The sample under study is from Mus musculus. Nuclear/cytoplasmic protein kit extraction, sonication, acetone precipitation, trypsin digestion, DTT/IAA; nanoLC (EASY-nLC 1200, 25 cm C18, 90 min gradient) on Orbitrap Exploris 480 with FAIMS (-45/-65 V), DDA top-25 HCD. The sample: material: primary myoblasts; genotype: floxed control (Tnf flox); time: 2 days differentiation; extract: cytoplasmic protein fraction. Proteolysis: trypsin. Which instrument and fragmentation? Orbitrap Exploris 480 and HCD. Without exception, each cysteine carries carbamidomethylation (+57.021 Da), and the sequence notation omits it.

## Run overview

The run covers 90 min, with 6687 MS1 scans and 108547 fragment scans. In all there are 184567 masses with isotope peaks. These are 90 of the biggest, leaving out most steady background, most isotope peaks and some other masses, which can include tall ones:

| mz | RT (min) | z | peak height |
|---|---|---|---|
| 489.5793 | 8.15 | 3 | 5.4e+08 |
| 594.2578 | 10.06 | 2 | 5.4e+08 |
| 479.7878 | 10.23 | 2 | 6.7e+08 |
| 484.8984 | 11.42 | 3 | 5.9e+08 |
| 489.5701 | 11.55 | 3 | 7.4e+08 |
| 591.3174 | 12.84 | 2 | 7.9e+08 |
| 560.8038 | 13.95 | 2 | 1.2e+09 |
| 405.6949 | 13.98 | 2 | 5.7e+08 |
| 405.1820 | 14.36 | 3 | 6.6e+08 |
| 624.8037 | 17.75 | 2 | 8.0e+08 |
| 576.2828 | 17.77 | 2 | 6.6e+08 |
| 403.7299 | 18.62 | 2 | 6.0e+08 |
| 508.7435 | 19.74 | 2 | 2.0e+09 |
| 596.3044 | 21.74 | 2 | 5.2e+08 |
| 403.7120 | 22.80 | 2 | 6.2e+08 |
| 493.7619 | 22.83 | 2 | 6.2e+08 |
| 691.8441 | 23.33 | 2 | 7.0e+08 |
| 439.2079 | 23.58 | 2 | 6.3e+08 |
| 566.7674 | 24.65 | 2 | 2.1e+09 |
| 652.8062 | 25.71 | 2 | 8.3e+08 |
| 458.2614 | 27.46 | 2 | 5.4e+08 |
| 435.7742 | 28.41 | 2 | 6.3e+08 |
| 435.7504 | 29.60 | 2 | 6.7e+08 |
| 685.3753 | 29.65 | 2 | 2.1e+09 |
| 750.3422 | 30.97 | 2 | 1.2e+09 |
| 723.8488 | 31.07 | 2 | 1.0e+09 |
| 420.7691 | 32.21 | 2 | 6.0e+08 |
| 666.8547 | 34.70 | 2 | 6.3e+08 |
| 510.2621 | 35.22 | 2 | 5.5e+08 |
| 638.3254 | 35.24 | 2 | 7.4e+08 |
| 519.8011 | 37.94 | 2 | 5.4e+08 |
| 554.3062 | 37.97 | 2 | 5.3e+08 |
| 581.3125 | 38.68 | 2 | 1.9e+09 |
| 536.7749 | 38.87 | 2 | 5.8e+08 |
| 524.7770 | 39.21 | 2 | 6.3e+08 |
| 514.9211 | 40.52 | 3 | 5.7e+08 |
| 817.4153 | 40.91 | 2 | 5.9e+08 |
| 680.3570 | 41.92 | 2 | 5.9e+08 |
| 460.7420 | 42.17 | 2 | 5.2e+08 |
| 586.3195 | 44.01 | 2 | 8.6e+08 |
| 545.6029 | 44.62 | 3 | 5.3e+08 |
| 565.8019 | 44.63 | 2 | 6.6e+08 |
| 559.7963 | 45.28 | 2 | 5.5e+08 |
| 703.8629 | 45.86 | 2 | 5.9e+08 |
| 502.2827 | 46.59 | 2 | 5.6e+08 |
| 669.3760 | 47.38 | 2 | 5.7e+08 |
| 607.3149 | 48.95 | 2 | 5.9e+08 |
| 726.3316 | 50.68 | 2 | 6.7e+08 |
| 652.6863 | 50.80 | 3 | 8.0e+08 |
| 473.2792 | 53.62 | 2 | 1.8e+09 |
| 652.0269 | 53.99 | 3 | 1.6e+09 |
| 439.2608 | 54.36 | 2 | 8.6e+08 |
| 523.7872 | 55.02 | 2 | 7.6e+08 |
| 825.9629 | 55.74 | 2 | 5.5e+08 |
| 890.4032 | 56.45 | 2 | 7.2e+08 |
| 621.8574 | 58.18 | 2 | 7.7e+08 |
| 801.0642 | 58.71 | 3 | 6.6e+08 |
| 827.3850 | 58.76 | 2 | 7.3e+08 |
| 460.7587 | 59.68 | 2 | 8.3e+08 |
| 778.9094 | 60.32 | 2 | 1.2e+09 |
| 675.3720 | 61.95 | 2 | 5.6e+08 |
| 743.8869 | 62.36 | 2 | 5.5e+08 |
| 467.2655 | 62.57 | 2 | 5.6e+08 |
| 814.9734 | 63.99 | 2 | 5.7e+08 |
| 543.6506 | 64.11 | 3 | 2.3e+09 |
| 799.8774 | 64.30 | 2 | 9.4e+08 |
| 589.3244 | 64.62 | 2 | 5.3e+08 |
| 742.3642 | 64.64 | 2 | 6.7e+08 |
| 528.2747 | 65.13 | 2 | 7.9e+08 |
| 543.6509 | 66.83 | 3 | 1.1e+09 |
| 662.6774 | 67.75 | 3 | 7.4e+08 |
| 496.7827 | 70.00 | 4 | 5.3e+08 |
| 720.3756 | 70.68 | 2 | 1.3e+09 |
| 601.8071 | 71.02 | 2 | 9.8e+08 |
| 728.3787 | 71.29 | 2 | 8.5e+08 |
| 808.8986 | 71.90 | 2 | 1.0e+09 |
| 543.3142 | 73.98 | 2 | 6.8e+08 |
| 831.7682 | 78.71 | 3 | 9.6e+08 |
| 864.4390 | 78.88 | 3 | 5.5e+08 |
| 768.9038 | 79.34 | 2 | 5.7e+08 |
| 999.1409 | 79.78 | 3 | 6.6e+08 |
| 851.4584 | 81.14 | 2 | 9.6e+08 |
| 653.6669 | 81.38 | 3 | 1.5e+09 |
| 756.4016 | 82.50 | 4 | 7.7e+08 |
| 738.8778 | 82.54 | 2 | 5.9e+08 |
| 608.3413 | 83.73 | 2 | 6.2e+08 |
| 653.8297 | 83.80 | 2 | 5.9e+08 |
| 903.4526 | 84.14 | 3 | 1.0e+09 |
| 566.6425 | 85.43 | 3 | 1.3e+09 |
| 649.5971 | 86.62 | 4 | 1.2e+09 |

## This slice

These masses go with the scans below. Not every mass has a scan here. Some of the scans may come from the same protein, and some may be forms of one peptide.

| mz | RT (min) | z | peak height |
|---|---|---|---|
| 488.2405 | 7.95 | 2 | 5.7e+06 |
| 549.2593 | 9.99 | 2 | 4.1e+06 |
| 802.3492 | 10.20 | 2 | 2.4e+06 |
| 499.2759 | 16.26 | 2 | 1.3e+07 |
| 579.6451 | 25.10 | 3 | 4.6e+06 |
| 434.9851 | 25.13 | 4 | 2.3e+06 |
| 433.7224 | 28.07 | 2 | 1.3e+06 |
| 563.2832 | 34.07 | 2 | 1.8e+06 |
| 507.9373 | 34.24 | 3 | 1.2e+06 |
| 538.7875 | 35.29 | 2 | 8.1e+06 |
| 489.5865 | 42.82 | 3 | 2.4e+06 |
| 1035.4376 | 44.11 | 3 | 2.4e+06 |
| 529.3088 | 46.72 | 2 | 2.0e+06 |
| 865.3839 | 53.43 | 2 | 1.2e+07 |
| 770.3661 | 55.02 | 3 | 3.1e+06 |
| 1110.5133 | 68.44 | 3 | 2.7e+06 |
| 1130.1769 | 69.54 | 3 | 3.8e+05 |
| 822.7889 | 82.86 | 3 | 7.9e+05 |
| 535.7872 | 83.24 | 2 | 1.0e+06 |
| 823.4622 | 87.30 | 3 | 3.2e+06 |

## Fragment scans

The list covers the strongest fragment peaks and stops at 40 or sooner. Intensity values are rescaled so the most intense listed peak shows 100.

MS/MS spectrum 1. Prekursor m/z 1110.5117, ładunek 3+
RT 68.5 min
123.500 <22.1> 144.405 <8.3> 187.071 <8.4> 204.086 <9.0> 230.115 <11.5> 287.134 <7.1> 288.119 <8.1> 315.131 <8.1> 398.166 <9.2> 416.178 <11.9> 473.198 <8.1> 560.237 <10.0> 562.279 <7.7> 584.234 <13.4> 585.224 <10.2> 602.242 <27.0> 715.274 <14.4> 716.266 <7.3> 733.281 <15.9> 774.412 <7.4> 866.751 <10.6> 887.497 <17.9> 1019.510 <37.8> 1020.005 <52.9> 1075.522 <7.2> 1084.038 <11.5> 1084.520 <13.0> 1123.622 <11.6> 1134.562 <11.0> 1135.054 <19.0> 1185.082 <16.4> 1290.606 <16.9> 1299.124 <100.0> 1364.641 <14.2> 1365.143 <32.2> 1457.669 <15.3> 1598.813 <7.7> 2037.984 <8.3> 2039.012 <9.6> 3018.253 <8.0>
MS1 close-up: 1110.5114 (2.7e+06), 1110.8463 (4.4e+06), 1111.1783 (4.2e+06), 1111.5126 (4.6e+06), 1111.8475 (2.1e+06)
Assignments: 774.41 (y7), 887.50 (y8), 1123.62 (y10), 2037.98 (y18), 1019.51 (y18++), 1084.04 (y19++), 1134.56 (y20++), 1185.08 (y21++), 1299.12 (y23++), 1364.64 (y24++), 1457.67 (y26++), 187.07 (b2), 288.12 (b3), 416.18 (b4), 473.20 (b5), 602.24 (b6), 733.28 (b7), 1075.52 (y19-NH3++), 1290.61 (y23-NH3++), 398.17 (b4-H2O), 584.23 (b6-H2O), 585.22 (b6-NH3), 715.27 (b7-H2O), 716.27 (b7-NH3), 230.12 (internal TQ), 287.13 (internal TQG), 315.13 (internal QGE), 560.24 (internal PMTTE), 1020.01 (y18++ isotope), 1365.14 (y24++ isotope)
Leading candidate: DATQGEMPMTTEPDLDNCTVHVLTSQSPVR
Match probability: 0.90
Other candidates: nothing close
From: Piezo-type mechanosensitive ion channel component 1 (Piezo1, E2JF22)

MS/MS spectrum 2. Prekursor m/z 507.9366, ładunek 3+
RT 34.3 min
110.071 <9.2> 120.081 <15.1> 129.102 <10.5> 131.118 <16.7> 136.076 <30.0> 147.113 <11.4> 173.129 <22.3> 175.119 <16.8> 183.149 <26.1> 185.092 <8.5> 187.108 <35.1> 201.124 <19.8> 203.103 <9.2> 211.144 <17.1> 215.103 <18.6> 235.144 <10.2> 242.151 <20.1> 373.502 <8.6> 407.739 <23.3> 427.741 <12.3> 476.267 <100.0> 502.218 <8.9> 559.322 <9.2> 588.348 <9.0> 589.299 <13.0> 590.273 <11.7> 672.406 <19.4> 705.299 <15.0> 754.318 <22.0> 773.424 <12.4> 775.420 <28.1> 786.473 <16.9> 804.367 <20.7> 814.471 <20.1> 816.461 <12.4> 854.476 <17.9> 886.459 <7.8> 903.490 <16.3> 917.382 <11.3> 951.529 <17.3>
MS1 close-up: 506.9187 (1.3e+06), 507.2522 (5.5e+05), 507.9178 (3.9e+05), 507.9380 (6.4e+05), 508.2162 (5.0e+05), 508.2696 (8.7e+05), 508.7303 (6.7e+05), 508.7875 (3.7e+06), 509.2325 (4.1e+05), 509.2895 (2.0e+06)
Assignments: 175.12 (y1), 854.48 (y7), 427.74 (y7++), 951.53 (y8), 476.27 (y8++), 215.10 (b2), 589.30 (y10-NH3++), 187.11 (a2)
Leading candidate: DVIQDPPEDLKPR
Match probability: 0.90
Other candidates: nothing close
From: Piezo-type mechanosensitive ion channel component 1 (Piezo1, E2JF22)

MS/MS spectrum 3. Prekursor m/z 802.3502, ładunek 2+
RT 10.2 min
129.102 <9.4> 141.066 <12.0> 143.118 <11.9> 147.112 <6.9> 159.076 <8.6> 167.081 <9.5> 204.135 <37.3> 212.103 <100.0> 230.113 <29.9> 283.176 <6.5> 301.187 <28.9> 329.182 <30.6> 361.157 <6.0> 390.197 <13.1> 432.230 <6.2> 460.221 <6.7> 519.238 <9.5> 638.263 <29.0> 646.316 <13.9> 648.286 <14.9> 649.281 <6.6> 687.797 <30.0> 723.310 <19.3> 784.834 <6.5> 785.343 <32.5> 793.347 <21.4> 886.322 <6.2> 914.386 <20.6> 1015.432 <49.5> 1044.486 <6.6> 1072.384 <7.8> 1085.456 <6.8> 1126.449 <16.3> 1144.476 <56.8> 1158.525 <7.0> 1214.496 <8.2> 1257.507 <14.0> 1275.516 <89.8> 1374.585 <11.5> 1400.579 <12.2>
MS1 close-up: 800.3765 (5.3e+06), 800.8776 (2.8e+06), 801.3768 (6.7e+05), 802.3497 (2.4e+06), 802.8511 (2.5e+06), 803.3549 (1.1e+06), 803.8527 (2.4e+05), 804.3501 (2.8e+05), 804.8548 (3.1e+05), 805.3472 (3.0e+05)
Assignments: 147.11 (y1), 204.14 (y2), 390.20 (y4), 519.24 (y5), 648.29 (y6), 785.34 (y7), 914.39 (y8), 1015.43 (y9), 1144.48 (y10), 1275.52 (y11), 638.26 (y11++), 1374.59 (y12), 687.80 (y12++), 723.31 (y13++), 159.08 (b2), 230.11 (b3), 329.18 (b4), 460.22 (b5), 1085.46 (b10), 1214.50 (b11), 1400.58 (b13), 129.10 (y1-H2O), 1126.45 (y10-H2O), 1257.51 (y11-H2O), 141.07 (b2-H2O), 212.10 (b3-H2O), 301.19 (a4), 432.23 (a5), 793.35 (p-H2O++)
Leading candidate: GTAVMETEHEEGEGK
Match probability: 0.99
Other candidates: nothing close
From: Piezo-type mechanosensitive ion channel component 1 (Piezo1, E2JF22)

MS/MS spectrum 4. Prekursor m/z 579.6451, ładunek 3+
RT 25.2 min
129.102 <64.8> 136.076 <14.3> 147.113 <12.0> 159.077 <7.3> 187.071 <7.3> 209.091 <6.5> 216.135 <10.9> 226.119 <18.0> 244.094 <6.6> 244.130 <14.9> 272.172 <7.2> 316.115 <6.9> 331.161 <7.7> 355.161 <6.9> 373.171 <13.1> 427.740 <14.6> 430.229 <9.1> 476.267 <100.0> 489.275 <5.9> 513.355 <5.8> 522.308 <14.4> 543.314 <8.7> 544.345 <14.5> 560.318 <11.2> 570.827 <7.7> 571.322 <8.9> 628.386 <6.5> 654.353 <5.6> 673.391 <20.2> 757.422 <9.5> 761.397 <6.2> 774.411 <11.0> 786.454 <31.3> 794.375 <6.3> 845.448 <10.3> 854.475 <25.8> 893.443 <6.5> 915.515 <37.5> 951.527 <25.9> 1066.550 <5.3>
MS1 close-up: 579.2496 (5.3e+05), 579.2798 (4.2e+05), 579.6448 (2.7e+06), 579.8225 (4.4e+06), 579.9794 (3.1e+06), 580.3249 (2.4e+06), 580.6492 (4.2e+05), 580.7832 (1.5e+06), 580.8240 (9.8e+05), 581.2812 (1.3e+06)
Compared with scan 2, the neutral mass is about 215.13 Da heavier. The peaks in common include that scan's y7, y7++, y8 and y8++. Shifted by that mass: that scan's b2 to 430.23 (b4 here).
Assignments: 272.17 (y2), 513.36 (y4), 757.42 (y6), 854.48 (y7), 427.74 (y7++), 951.53 (y8), 476.27 (y8++), 1066.55 (y9), 654.35 (y11++), 761.40 (y13++), 216.14 (b2), 331.16 (b3), 430.23 (b4), 543.31 (b5), 244.09 (internal QD)
Leading candidate: SKDVIQDPPEDLKPR
Match probability: 0.99
Other candidates: nothing close
From: Piezo-type mechanosensitive ion channel component 1 (Piezo1, E2JF22)
Probably mixed in: DKELEGLQVK (2+), giving 147.11 (y1), 244.13 (b2), 373.17 (b3), 544.35 (y5), 673.39 (y6), 915.52 (y8)

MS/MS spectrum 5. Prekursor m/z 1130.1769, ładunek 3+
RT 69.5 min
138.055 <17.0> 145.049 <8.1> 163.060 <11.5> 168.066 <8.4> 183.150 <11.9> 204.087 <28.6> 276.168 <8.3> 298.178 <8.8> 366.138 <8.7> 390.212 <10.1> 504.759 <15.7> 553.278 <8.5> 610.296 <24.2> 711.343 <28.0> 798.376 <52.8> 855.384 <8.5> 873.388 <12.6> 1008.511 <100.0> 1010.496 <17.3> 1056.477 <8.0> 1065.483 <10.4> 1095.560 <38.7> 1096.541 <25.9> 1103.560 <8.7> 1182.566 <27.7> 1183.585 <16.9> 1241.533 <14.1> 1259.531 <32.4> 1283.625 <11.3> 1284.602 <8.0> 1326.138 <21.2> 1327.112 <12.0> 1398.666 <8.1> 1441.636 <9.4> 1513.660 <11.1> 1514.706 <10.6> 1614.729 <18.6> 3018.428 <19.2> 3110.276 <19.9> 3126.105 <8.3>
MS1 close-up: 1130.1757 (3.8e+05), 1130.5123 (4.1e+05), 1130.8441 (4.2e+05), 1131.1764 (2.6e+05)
Assignments: 276.17 (y2), 390.21 (y3), 553.28 (y4), 610.30 (y5), 711.34 (y6), 798.38 (y7), 1008.51 (y9), 504.76 (y9++), 1095.56 (y10), 1182.57 (y11), 1283.63 (y12), 1398.67 (y13), 1513.66 (y14), 1614.73 (y15), 1065.48 (y20++), 873.39 (b10), 1259.53 (b14), 1056.48 (y20-H2O++), 855.38 (b10-H2O), 1241.53 (b14-H2O), 298.18 (internal PLS)
Leading candidate: DGPSTASSGLGAEEPLSSMTDDTSSPLSTGYNTR
Match probability: 0.90
Other candidates: nothing close
From: Piezo-type mechanosensitive ion channel component 1 (Piezo1, E2JF22)

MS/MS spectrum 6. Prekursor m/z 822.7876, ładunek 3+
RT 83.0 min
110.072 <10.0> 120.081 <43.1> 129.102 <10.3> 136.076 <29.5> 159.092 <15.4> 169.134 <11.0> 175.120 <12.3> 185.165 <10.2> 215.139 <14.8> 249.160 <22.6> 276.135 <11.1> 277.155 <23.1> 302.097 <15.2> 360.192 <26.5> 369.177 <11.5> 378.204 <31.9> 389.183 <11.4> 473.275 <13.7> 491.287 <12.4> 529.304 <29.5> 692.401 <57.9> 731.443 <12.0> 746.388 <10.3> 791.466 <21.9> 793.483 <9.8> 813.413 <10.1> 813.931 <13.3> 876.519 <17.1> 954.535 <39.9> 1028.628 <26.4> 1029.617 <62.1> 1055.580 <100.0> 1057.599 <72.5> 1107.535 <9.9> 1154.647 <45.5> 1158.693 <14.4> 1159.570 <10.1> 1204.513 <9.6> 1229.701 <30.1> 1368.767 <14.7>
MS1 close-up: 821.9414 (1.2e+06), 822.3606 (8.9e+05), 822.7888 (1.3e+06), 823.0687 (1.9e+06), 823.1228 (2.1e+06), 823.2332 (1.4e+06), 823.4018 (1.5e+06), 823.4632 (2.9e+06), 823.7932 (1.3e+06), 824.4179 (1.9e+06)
Assignments: 175.12 (y1), 731.44 (y6), 1057.60 (y9), 529.30 (y9++), 793.48 (b8), 1055.58 (y19-H2O++), 876.52 (b9-H2O), 169.13 (a2)
Leading candidate: VPAALLEVTVADTEPTQTQTLLR
Match probability: 0.60
Other candidates: something else 0.40
From: Piezo-type mechanosensitive ion channel component 1 (Piezo1, E2JF22), if the peptide is right
Probably mixed in: LYTLVTYVPVTTFK (2+), giving 277.16 (b2), 378.20 (b3), 491.29 (b4), 692.40 (y6), 791.47 (y7), 954.54 (y8), 1154.65 (y10)

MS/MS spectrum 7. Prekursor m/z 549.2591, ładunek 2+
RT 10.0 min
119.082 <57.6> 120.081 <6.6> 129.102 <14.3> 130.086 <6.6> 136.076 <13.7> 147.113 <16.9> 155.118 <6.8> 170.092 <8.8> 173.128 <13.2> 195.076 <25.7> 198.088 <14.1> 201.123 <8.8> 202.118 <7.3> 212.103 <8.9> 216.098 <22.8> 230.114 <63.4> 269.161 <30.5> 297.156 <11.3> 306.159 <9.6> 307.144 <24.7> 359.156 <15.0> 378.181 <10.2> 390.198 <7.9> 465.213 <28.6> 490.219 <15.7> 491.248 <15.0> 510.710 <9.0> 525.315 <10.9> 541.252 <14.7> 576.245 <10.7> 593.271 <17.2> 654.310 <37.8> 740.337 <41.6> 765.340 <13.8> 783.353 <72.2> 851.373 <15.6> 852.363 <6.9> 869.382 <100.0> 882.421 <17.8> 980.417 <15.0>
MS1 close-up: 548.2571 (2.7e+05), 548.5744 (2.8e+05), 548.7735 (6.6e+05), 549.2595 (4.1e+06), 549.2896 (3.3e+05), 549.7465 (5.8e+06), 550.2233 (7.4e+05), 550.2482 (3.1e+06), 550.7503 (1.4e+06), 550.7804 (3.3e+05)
Assignments: 147.11 (y1), 390.20 (y3), 491.25 (y4), 654.31 (y5), 783.35 (y6), 882.42 (y7), 216.10 (b3), 129.10 (y1-H2O), 130.09 (y1-NH3), 765.34 (y6-H2O), 198.09 (b3-H2O), 297.16 (b4-H2O), 136.08 (immonium Y)
Leading candidate: GGTVEYTNEK
Match probability: 0.99
Other candidates: nothing close
From: Piezo-type mechanosensitive ion channel component 1 (Piezo1, E2JF22)

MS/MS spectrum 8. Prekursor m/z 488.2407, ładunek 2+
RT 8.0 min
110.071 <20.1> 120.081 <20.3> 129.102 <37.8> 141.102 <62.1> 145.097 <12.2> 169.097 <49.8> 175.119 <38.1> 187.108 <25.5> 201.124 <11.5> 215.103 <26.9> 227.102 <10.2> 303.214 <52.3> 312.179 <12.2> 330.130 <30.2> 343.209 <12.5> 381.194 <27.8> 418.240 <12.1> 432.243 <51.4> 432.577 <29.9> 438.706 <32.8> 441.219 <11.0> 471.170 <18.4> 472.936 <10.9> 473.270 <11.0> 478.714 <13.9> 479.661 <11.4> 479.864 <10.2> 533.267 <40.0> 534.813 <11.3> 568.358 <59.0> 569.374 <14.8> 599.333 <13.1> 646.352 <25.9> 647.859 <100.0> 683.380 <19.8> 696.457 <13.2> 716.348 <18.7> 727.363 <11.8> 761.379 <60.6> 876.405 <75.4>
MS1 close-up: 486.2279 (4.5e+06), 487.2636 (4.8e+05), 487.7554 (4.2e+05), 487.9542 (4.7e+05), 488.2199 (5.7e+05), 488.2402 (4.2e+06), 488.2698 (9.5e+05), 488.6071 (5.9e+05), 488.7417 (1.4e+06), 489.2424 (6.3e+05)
Assignments: 175.12 (y1), 303.21 (y2), 418.24 (y3), 533.27 (y4), 646.35 (y5), 761.38 (y6), 381.19 (y6++), 876.41 (y7), 438.71 (y7++), 215.10 (b2), 330.13 (b3), 187.11 (a2)
Leading candidate: VDDIDDKR
Match probability: 0.99
Other candidates: nothing close
From: Unconventional myosin-Ie (Myo1e, E9Q634)

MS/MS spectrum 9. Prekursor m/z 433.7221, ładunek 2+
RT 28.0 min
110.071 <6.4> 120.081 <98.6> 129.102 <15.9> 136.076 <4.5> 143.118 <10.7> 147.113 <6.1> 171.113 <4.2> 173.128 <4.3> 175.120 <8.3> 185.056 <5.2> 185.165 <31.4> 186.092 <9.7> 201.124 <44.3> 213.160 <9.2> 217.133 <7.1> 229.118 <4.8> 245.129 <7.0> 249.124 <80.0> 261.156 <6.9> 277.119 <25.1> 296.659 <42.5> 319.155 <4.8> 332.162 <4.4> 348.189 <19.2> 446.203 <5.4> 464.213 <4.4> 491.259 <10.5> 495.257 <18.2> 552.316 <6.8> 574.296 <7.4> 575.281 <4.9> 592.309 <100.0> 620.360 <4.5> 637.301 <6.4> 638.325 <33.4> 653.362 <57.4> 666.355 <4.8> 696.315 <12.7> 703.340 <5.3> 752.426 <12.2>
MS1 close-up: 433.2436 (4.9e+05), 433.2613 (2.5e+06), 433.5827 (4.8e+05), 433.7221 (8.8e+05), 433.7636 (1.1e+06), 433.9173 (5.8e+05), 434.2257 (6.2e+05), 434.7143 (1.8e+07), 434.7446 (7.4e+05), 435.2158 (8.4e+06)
Assignments: 175.12 (y1), 491.26 (y4), 638.33 (y5), 229.12 (b2), 201.12 (a2), 348.19 (a3), 464.21 (internal FNTT), 120.08 (immonium F)
Leading candidate: DIFNTTR
Match probability: 0.85
Other candidates: something else 0.15
From: Piezo-type mechanosensitive ion channel component 1 (Piezo1, E2JF22)

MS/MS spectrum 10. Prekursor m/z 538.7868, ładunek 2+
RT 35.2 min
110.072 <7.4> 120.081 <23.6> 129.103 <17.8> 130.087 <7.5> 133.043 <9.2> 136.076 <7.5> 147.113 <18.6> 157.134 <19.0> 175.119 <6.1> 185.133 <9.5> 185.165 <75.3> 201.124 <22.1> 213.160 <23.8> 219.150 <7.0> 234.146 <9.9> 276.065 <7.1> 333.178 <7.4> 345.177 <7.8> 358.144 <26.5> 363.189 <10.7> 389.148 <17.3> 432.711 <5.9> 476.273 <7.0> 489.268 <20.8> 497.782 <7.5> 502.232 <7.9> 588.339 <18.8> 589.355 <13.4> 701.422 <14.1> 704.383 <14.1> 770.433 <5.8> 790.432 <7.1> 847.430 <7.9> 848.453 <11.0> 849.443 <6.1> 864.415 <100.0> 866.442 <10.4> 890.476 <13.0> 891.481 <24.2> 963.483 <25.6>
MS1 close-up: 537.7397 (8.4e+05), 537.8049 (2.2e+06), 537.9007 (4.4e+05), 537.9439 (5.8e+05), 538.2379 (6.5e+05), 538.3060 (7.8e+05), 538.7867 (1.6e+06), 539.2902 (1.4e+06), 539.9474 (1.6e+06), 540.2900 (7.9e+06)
Assignments: 147.11 (y1), 234.15 (y2), 363.19 (y3), 476.27 (y4), 589.36 (y5), 704.38 (y6), 864.42 (y7), 432.71 (y7++), 963.48 (y8), 213.16 (b2), 129.10 (y1-H2O), 130.09 (y1-NH3), 345.18 (y3-H2O), 185.17 (a2), 276.07 (internal CD), 389.15 (internal CDL), 502.23 (internal CDLI), 133.04 (immonium C(cam))
Leading candidate: IVCDLIESK
Match probability: 0.99
Other candidates: nothing close
From: Unconventional myosin-Ie (Myo1e, E9Q634)

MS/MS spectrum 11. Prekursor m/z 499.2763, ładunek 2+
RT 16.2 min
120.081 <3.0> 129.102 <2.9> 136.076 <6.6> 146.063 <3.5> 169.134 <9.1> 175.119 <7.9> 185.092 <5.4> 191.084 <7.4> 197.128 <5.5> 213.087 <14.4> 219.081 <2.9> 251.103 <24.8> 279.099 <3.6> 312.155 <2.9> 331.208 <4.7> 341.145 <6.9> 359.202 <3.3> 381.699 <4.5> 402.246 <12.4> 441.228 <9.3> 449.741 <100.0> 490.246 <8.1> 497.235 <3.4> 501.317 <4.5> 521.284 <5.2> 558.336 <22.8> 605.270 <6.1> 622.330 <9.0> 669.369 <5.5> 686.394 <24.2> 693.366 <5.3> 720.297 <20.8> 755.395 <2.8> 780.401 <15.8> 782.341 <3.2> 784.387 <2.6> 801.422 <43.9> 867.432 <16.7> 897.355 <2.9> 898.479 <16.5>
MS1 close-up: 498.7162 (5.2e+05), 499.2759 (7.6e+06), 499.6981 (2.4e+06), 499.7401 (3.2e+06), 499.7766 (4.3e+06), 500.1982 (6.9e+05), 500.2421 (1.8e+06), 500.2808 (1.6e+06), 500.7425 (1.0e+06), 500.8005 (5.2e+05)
Assignments: 175.12 (y1), 331.21 (y3), 402.25 (y4), 501.32 (y5), 558.34 (y6), 686.39 (y7), 801.42 (y8), 898.48 (y9), 449.74 (y9++), 197.13 (b2), 312.16 (b3), 497.24 (b5), 669.37 (y7-NH3), 784.39 (y8-NH3), 441.23 (y9-NH3++), 169.13 (a2), 185.09 (internal PD-CO), 213.09 (internal PD), 341.15 (internal PDQ)
Leading candidate: VPDQGVAGVR
Match probability: 0.99
Other candidates: nothing close
From: Unconventional myosin-Ie (Myo1e, E9Q634)
Probably mixed in: DYDDMSPR (2+), giving 279.10 (b2), 359.20 (y3), 490.25 (y4), 605.27 (y5), 720.30 (y6)

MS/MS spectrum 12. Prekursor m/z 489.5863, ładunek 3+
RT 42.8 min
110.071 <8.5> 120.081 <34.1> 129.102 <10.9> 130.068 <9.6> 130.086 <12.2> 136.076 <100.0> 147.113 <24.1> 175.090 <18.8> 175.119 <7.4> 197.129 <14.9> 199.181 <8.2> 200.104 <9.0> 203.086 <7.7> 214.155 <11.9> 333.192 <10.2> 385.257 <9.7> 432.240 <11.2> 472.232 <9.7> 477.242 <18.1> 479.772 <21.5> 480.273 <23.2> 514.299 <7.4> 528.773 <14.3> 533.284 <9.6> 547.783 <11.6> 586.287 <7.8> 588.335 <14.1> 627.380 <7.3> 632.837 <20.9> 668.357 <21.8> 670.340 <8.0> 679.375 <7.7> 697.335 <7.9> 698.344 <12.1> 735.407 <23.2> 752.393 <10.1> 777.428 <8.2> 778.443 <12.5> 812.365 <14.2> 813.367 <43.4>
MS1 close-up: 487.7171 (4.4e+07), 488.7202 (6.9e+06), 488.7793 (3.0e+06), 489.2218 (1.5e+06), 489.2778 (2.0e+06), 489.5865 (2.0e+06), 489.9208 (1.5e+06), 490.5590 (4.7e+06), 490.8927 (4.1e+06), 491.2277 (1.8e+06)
Assignments: 175.12 (y1), 385.26 (y3), 514.30 (y4), 627.38 (y5), 547.78 (y9++), 632.84 (y11++), 668.36 (y12++), 203.09 (b2), 175.09 (a2), 110.07 (immonium H)
Leading candidate: MAGINTDHLEPLR
Match probability: 0.99
Other candidates: nothing close
From: Piezo-type mechanosensitive ion channel component 1 (Piezo1, E2JF22)

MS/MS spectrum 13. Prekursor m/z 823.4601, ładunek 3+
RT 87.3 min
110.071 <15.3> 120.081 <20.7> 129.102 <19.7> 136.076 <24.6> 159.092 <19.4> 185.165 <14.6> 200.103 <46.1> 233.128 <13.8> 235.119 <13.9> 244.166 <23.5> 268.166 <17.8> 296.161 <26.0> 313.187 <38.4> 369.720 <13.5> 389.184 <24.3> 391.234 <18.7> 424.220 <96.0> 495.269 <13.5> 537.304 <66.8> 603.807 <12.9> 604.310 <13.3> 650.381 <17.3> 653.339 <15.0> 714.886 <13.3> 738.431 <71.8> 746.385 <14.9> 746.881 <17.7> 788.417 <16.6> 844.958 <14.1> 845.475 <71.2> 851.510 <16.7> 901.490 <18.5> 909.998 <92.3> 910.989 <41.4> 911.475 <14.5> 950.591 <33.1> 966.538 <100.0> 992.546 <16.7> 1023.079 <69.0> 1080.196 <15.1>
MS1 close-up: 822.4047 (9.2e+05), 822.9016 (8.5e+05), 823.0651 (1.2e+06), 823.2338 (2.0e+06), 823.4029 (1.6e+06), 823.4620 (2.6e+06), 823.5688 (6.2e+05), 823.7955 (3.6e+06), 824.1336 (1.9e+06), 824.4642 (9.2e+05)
Assignments: 244.17 (y2), 391.23 (y3), 738.43 (y6), 369.72 (y6++), 851.51 (y7), 950.59 (y8), 845.48 (y15++), 910.00 (y16++), 966.54 (y17++), 1023.08 (y18++), 296.16 (b3), 424.22 (b4), 537.30 (b5), 650.38 (b6), 992.55 (b9), 129.10 (y1-H2O), 901.49 (y16-NH3++), 268.17 (a3), 200.10 (internal AQ), 235.12 (internal PH), 313.19 (internal LAQ), 495.27 (internal PHLF), 110.07 (immonium H), 120.08 (immonium F)
Leading candidate: (pyro)-QLAQLLEGRPDQSVVIPHLFPK
Match probability: 0.99
Other candidates: nothing close
From: Piezo-type mechanosensitive ion channel component 1 (Piezo1, E2JF22)

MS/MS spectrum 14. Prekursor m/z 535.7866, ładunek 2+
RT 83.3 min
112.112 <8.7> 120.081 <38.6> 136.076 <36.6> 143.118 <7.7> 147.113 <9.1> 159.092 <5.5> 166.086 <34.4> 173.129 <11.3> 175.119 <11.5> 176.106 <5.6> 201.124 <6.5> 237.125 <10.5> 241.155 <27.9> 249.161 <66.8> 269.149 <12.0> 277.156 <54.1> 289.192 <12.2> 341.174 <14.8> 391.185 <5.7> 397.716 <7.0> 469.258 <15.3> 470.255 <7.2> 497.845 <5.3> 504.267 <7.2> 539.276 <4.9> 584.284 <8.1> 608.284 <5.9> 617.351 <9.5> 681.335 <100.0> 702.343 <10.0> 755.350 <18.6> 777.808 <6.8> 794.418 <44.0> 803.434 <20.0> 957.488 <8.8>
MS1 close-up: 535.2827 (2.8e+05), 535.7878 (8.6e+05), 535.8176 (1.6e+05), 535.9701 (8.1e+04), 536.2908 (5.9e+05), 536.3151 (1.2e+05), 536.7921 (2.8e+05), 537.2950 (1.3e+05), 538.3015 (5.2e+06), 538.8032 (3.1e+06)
Assignments: 175.12 (y1), 469.26 (y3), 584.28 (y4), 681.34 (y5), 341.17 (y5++), 794.42 (y6), 397.72 (y6++), 957.49 (y7), 277.16 (b2), 249.16 (a2), 120.08 (immonium F), 136.08 (immonium Y)
Leading candidate: LYLPDFFR
Match probability: 0.99
Other candidates: nothing close
From: Piezo-type mechanosensitive ion channel component 1 (Piezo1, E2JF22)

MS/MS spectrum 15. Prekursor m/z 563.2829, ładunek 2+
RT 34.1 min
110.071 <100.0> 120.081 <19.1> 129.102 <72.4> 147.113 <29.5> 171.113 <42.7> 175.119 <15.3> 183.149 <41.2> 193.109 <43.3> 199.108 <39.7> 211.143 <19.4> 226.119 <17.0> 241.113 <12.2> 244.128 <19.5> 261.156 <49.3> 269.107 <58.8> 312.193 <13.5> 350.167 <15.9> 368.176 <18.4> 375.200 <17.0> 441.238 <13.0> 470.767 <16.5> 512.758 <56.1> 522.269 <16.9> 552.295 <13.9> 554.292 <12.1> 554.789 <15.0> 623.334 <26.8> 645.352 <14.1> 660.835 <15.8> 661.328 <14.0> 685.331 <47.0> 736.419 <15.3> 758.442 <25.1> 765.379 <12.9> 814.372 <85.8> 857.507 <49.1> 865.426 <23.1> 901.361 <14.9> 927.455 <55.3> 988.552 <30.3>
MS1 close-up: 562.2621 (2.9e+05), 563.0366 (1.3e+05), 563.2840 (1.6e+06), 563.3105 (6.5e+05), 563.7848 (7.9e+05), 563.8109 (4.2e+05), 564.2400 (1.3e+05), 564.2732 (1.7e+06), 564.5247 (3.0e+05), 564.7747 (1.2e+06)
Assignments: 147.11 (y1), 261.16 (y2), 375.20 (y3), 522.27 (y4), 685.33 (y5), 814.37 (y6), 927.46 (y7), 512.76 (y8++), 199.11 (b2), 312.19 (b3), 441.24 (b4), 129.10 (y1-H2O), 244.13 (y2-NH3), 171.11 (a2), 183.15 (internal PI-CO), 211.14 (internal PI), 120.08 (immonium F)
Leading candidate: TPIEYFNNK
Match probability: 0.99
Other candidates: nothing close
From: Unconventional myosin-Ie (Myo1e, E9Q634) (or a close relative)

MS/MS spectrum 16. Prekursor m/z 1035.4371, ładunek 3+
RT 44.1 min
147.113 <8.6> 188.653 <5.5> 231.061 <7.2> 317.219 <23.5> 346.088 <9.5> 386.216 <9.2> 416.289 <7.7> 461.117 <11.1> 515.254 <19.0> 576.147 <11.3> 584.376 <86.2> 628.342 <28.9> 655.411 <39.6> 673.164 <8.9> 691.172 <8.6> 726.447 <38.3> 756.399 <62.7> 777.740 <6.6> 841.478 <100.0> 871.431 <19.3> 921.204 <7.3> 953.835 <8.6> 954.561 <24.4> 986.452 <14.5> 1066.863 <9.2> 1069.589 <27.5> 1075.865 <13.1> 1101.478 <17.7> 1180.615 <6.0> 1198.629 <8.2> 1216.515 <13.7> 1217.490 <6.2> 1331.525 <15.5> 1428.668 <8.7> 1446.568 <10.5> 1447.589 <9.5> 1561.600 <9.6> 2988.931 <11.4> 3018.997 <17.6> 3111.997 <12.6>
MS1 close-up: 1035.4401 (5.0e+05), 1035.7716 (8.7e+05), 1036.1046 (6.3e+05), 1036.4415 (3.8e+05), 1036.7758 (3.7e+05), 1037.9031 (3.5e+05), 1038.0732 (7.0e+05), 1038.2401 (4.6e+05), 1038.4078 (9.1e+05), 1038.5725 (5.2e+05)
Assignments: 147.11 (y1), 317.22 (y3), 416.29 (y4), 584.38 (y6), 655.41 (y7), 726.45 (y8), 841.48 (y9), 954.56 (y10), 1069.59 (y11), 1198.63 (y12), 1428.67 (y14), 386.22 (b3), 515.25 (b4), 628.34 (b5), 756.40 (b6), 871.43 (b7), 986.45 (b8), 1101.48 (b9), 1216.52 (b10), 1331.53 (b11), 1446.57 (b12), 1561.60 (b13), 953.84 (b16++), 1075.87 (b18++), 1180.62 (y12-H2O), 1066.86 (b18-H2O++), 231.06 (internal DD), 346.09 (internal DDD), 461.12 (internal DDDD)
Leading candidate: RTQELQDDDDDDDDDDEDIDAAPAVGLK
Match probability: 0.99
Other candidates: nothing close
From: Piezo-type mechanosensitive ion channel component 1 (Piezo1, E2JF22)

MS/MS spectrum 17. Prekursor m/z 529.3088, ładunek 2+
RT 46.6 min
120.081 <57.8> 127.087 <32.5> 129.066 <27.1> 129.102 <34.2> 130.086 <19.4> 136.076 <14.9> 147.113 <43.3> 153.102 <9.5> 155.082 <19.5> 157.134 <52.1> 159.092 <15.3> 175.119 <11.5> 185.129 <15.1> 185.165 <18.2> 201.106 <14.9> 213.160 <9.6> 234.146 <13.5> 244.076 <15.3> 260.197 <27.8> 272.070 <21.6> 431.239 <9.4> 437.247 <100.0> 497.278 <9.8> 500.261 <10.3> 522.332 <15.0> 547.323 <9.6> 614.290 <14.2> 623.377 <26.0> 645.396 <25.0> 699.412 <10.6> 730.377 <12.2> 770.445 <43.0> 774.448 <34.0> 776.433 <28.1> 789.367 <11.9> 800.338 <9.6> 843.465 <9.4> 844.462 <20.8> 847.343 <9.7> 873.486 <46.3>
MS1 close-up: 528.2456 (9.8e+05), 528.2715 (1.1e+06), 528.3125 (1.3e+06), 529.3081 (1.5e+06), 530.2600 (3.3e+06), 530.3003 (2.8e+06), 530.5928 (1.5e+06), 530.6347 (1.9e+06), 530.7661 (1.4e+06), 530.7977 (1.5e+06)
Assignments: 147.11 (y1), 260.20 (y2), 645.40 (y6), 776.43 (y7), 873.49 (y8), 437.25 (y8++), 185.13 (b2), 129.10 (y1-H2O), 130.09 (y1-NH3), 157.13 (a2)
Leading candidate: AIPMNSALIK
Match probability: 0.99
Other candidates: nothing close
From: Piezo-type mechanosensitive ion channel component 1 (Piezo1, E2JF22)

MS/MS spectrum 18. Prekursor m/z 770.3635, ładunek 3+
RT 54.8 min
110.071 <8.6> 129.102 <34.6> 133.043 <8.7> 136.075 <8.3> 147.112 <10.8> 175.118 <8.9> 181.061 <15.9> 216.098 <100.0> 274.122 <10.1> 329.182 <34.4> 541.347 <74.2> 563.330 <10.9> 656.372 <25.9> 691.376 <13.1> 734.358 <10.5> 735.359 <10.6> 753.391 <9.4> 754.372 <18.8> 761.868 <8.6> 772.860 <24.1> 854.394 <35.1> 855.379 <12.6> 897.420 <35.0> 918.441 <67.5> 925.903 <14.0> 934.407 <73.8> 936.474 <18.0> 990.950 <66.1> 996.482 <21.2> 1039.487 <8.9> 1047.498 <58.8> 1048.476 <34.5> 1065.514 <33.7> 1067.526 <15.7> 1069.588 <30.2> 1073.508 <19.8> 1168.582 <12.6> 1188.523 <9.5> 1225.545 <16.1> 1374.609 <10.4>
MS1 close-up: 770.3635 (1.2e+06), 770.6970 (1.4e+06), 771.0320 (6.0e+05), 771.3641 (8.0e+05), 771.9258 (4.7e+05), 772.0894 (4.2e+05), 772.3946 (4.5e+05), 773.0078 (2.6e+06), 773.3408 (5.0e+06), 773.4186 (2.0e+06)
Assignments: 147.11 (y1), 563.33 (y4), 1073.51 (y8), 1188.52 (y9), 1374.61 (y10), 772.86 (y12++), 854.39 (y13++), 934.41 (y14++), 990.95 (y15++), 1047.50 (y16++), 216.10 (b2), 329.18 (b3), 129.10 (y1-H2O), 925.90 (y14-NH3++), 918.44 (b8-NH3), 274.12 (internal LC), 110.07 (immonium H), 133.04 (immonium C(cam)), 136.08 (immonium Y)
Leading candidate: SQLLCYGLWDHEEDRYPK
Match probability: 0.99
Other candidates: nothing close
From: Piezo-type mechanosensitive ion channel component 1 (Piezo1, E2JF22)

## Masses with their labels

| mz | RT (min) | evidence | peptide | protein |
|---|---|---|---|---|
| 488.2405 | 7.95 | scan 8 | VDDIDDKR | Myo1e |
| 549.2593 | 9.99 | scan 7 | GGTVEYTNEK | Piezo1 |
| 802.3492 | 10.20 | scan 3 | GTAVMETEHEEGEGK | Piezo1 |
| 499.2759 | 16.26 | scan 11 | VPDQGVAGVR | Myo1e |
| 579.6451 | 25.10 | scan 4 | SKDVIQDPPEDLKPR | Piezo1 |
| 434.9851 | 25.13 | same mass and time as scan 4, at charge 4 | SKDVIQDPPEDLKPR | Piezo1 |
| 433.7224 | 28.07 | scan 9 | DIFNTTR | Piezo1 |
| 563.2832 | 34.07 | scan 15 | TPIEYFNNK | Myo1e (or a close relative) |
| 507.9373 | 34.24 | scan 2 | DVIQDPPEDLKPR | Piezo1 |
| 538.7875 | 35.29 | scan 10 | IVCDLIESK | Myo1e |
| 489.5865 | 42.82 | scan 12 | MAGINTDHLEPLR | Piezo1 |
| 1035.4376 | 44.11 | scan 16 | RTQELQDDDDDDDDDDEDIDAAPAVGLK | Piezo1 |
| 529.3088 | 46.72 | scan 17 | AIPMNSALIK | Piezo1 |
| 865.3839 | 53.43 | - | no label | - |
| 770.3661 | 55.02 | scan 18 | SQLLCYGLWDHEEDRYPK | Piezo1 |
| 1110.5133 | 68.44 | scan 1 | DATQGEMPMTTEPDLDNCTVHVLTSQSPVR | Piezo1 |
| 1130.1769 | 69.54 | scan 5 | DGPSTASSGLGAEEPLSSMTDDTSSPLSTGYNTR | Piezo1 |
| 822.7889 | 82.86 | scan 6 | VPAALLEVTVADTEPTQTQTLLR (uncertain) | Piezo1, if the peptide is right |
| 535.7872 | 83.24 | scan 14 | LYLPDFFR | Piezo1 |
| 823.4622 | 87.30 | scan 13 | (pyro)-QLAQLLEGRPDQSVVIPHLFPK | Piezo1 |

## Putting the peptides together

- Scans 1, 2, 3, 4, 5, 7, 9, 12, 13, 14, 16, 17 and 18: 13 peptides of Piezo-type mechanosensitive ion channel component 1 (Piezo1, E2JF22). These scans cover residues 114-120, 151-178, 373-402, 1069-1078, 1080-1087, 1122-1134, 1576-1609, 1798-1815, 1867-1881, 1901-1915, 2330-2339 and 2353-2374 of its 2547 residues. Scan 6 may belong here too.
- Scans 8, 10, 11 and 15: 4 peptides of Unconventional myosin-Ie (Myo1e, E9Q634). These scans cover residues 246-253, 436-453 and 1019-1028 of its 1107 residues. 1 of the peptides could also come from a close relative.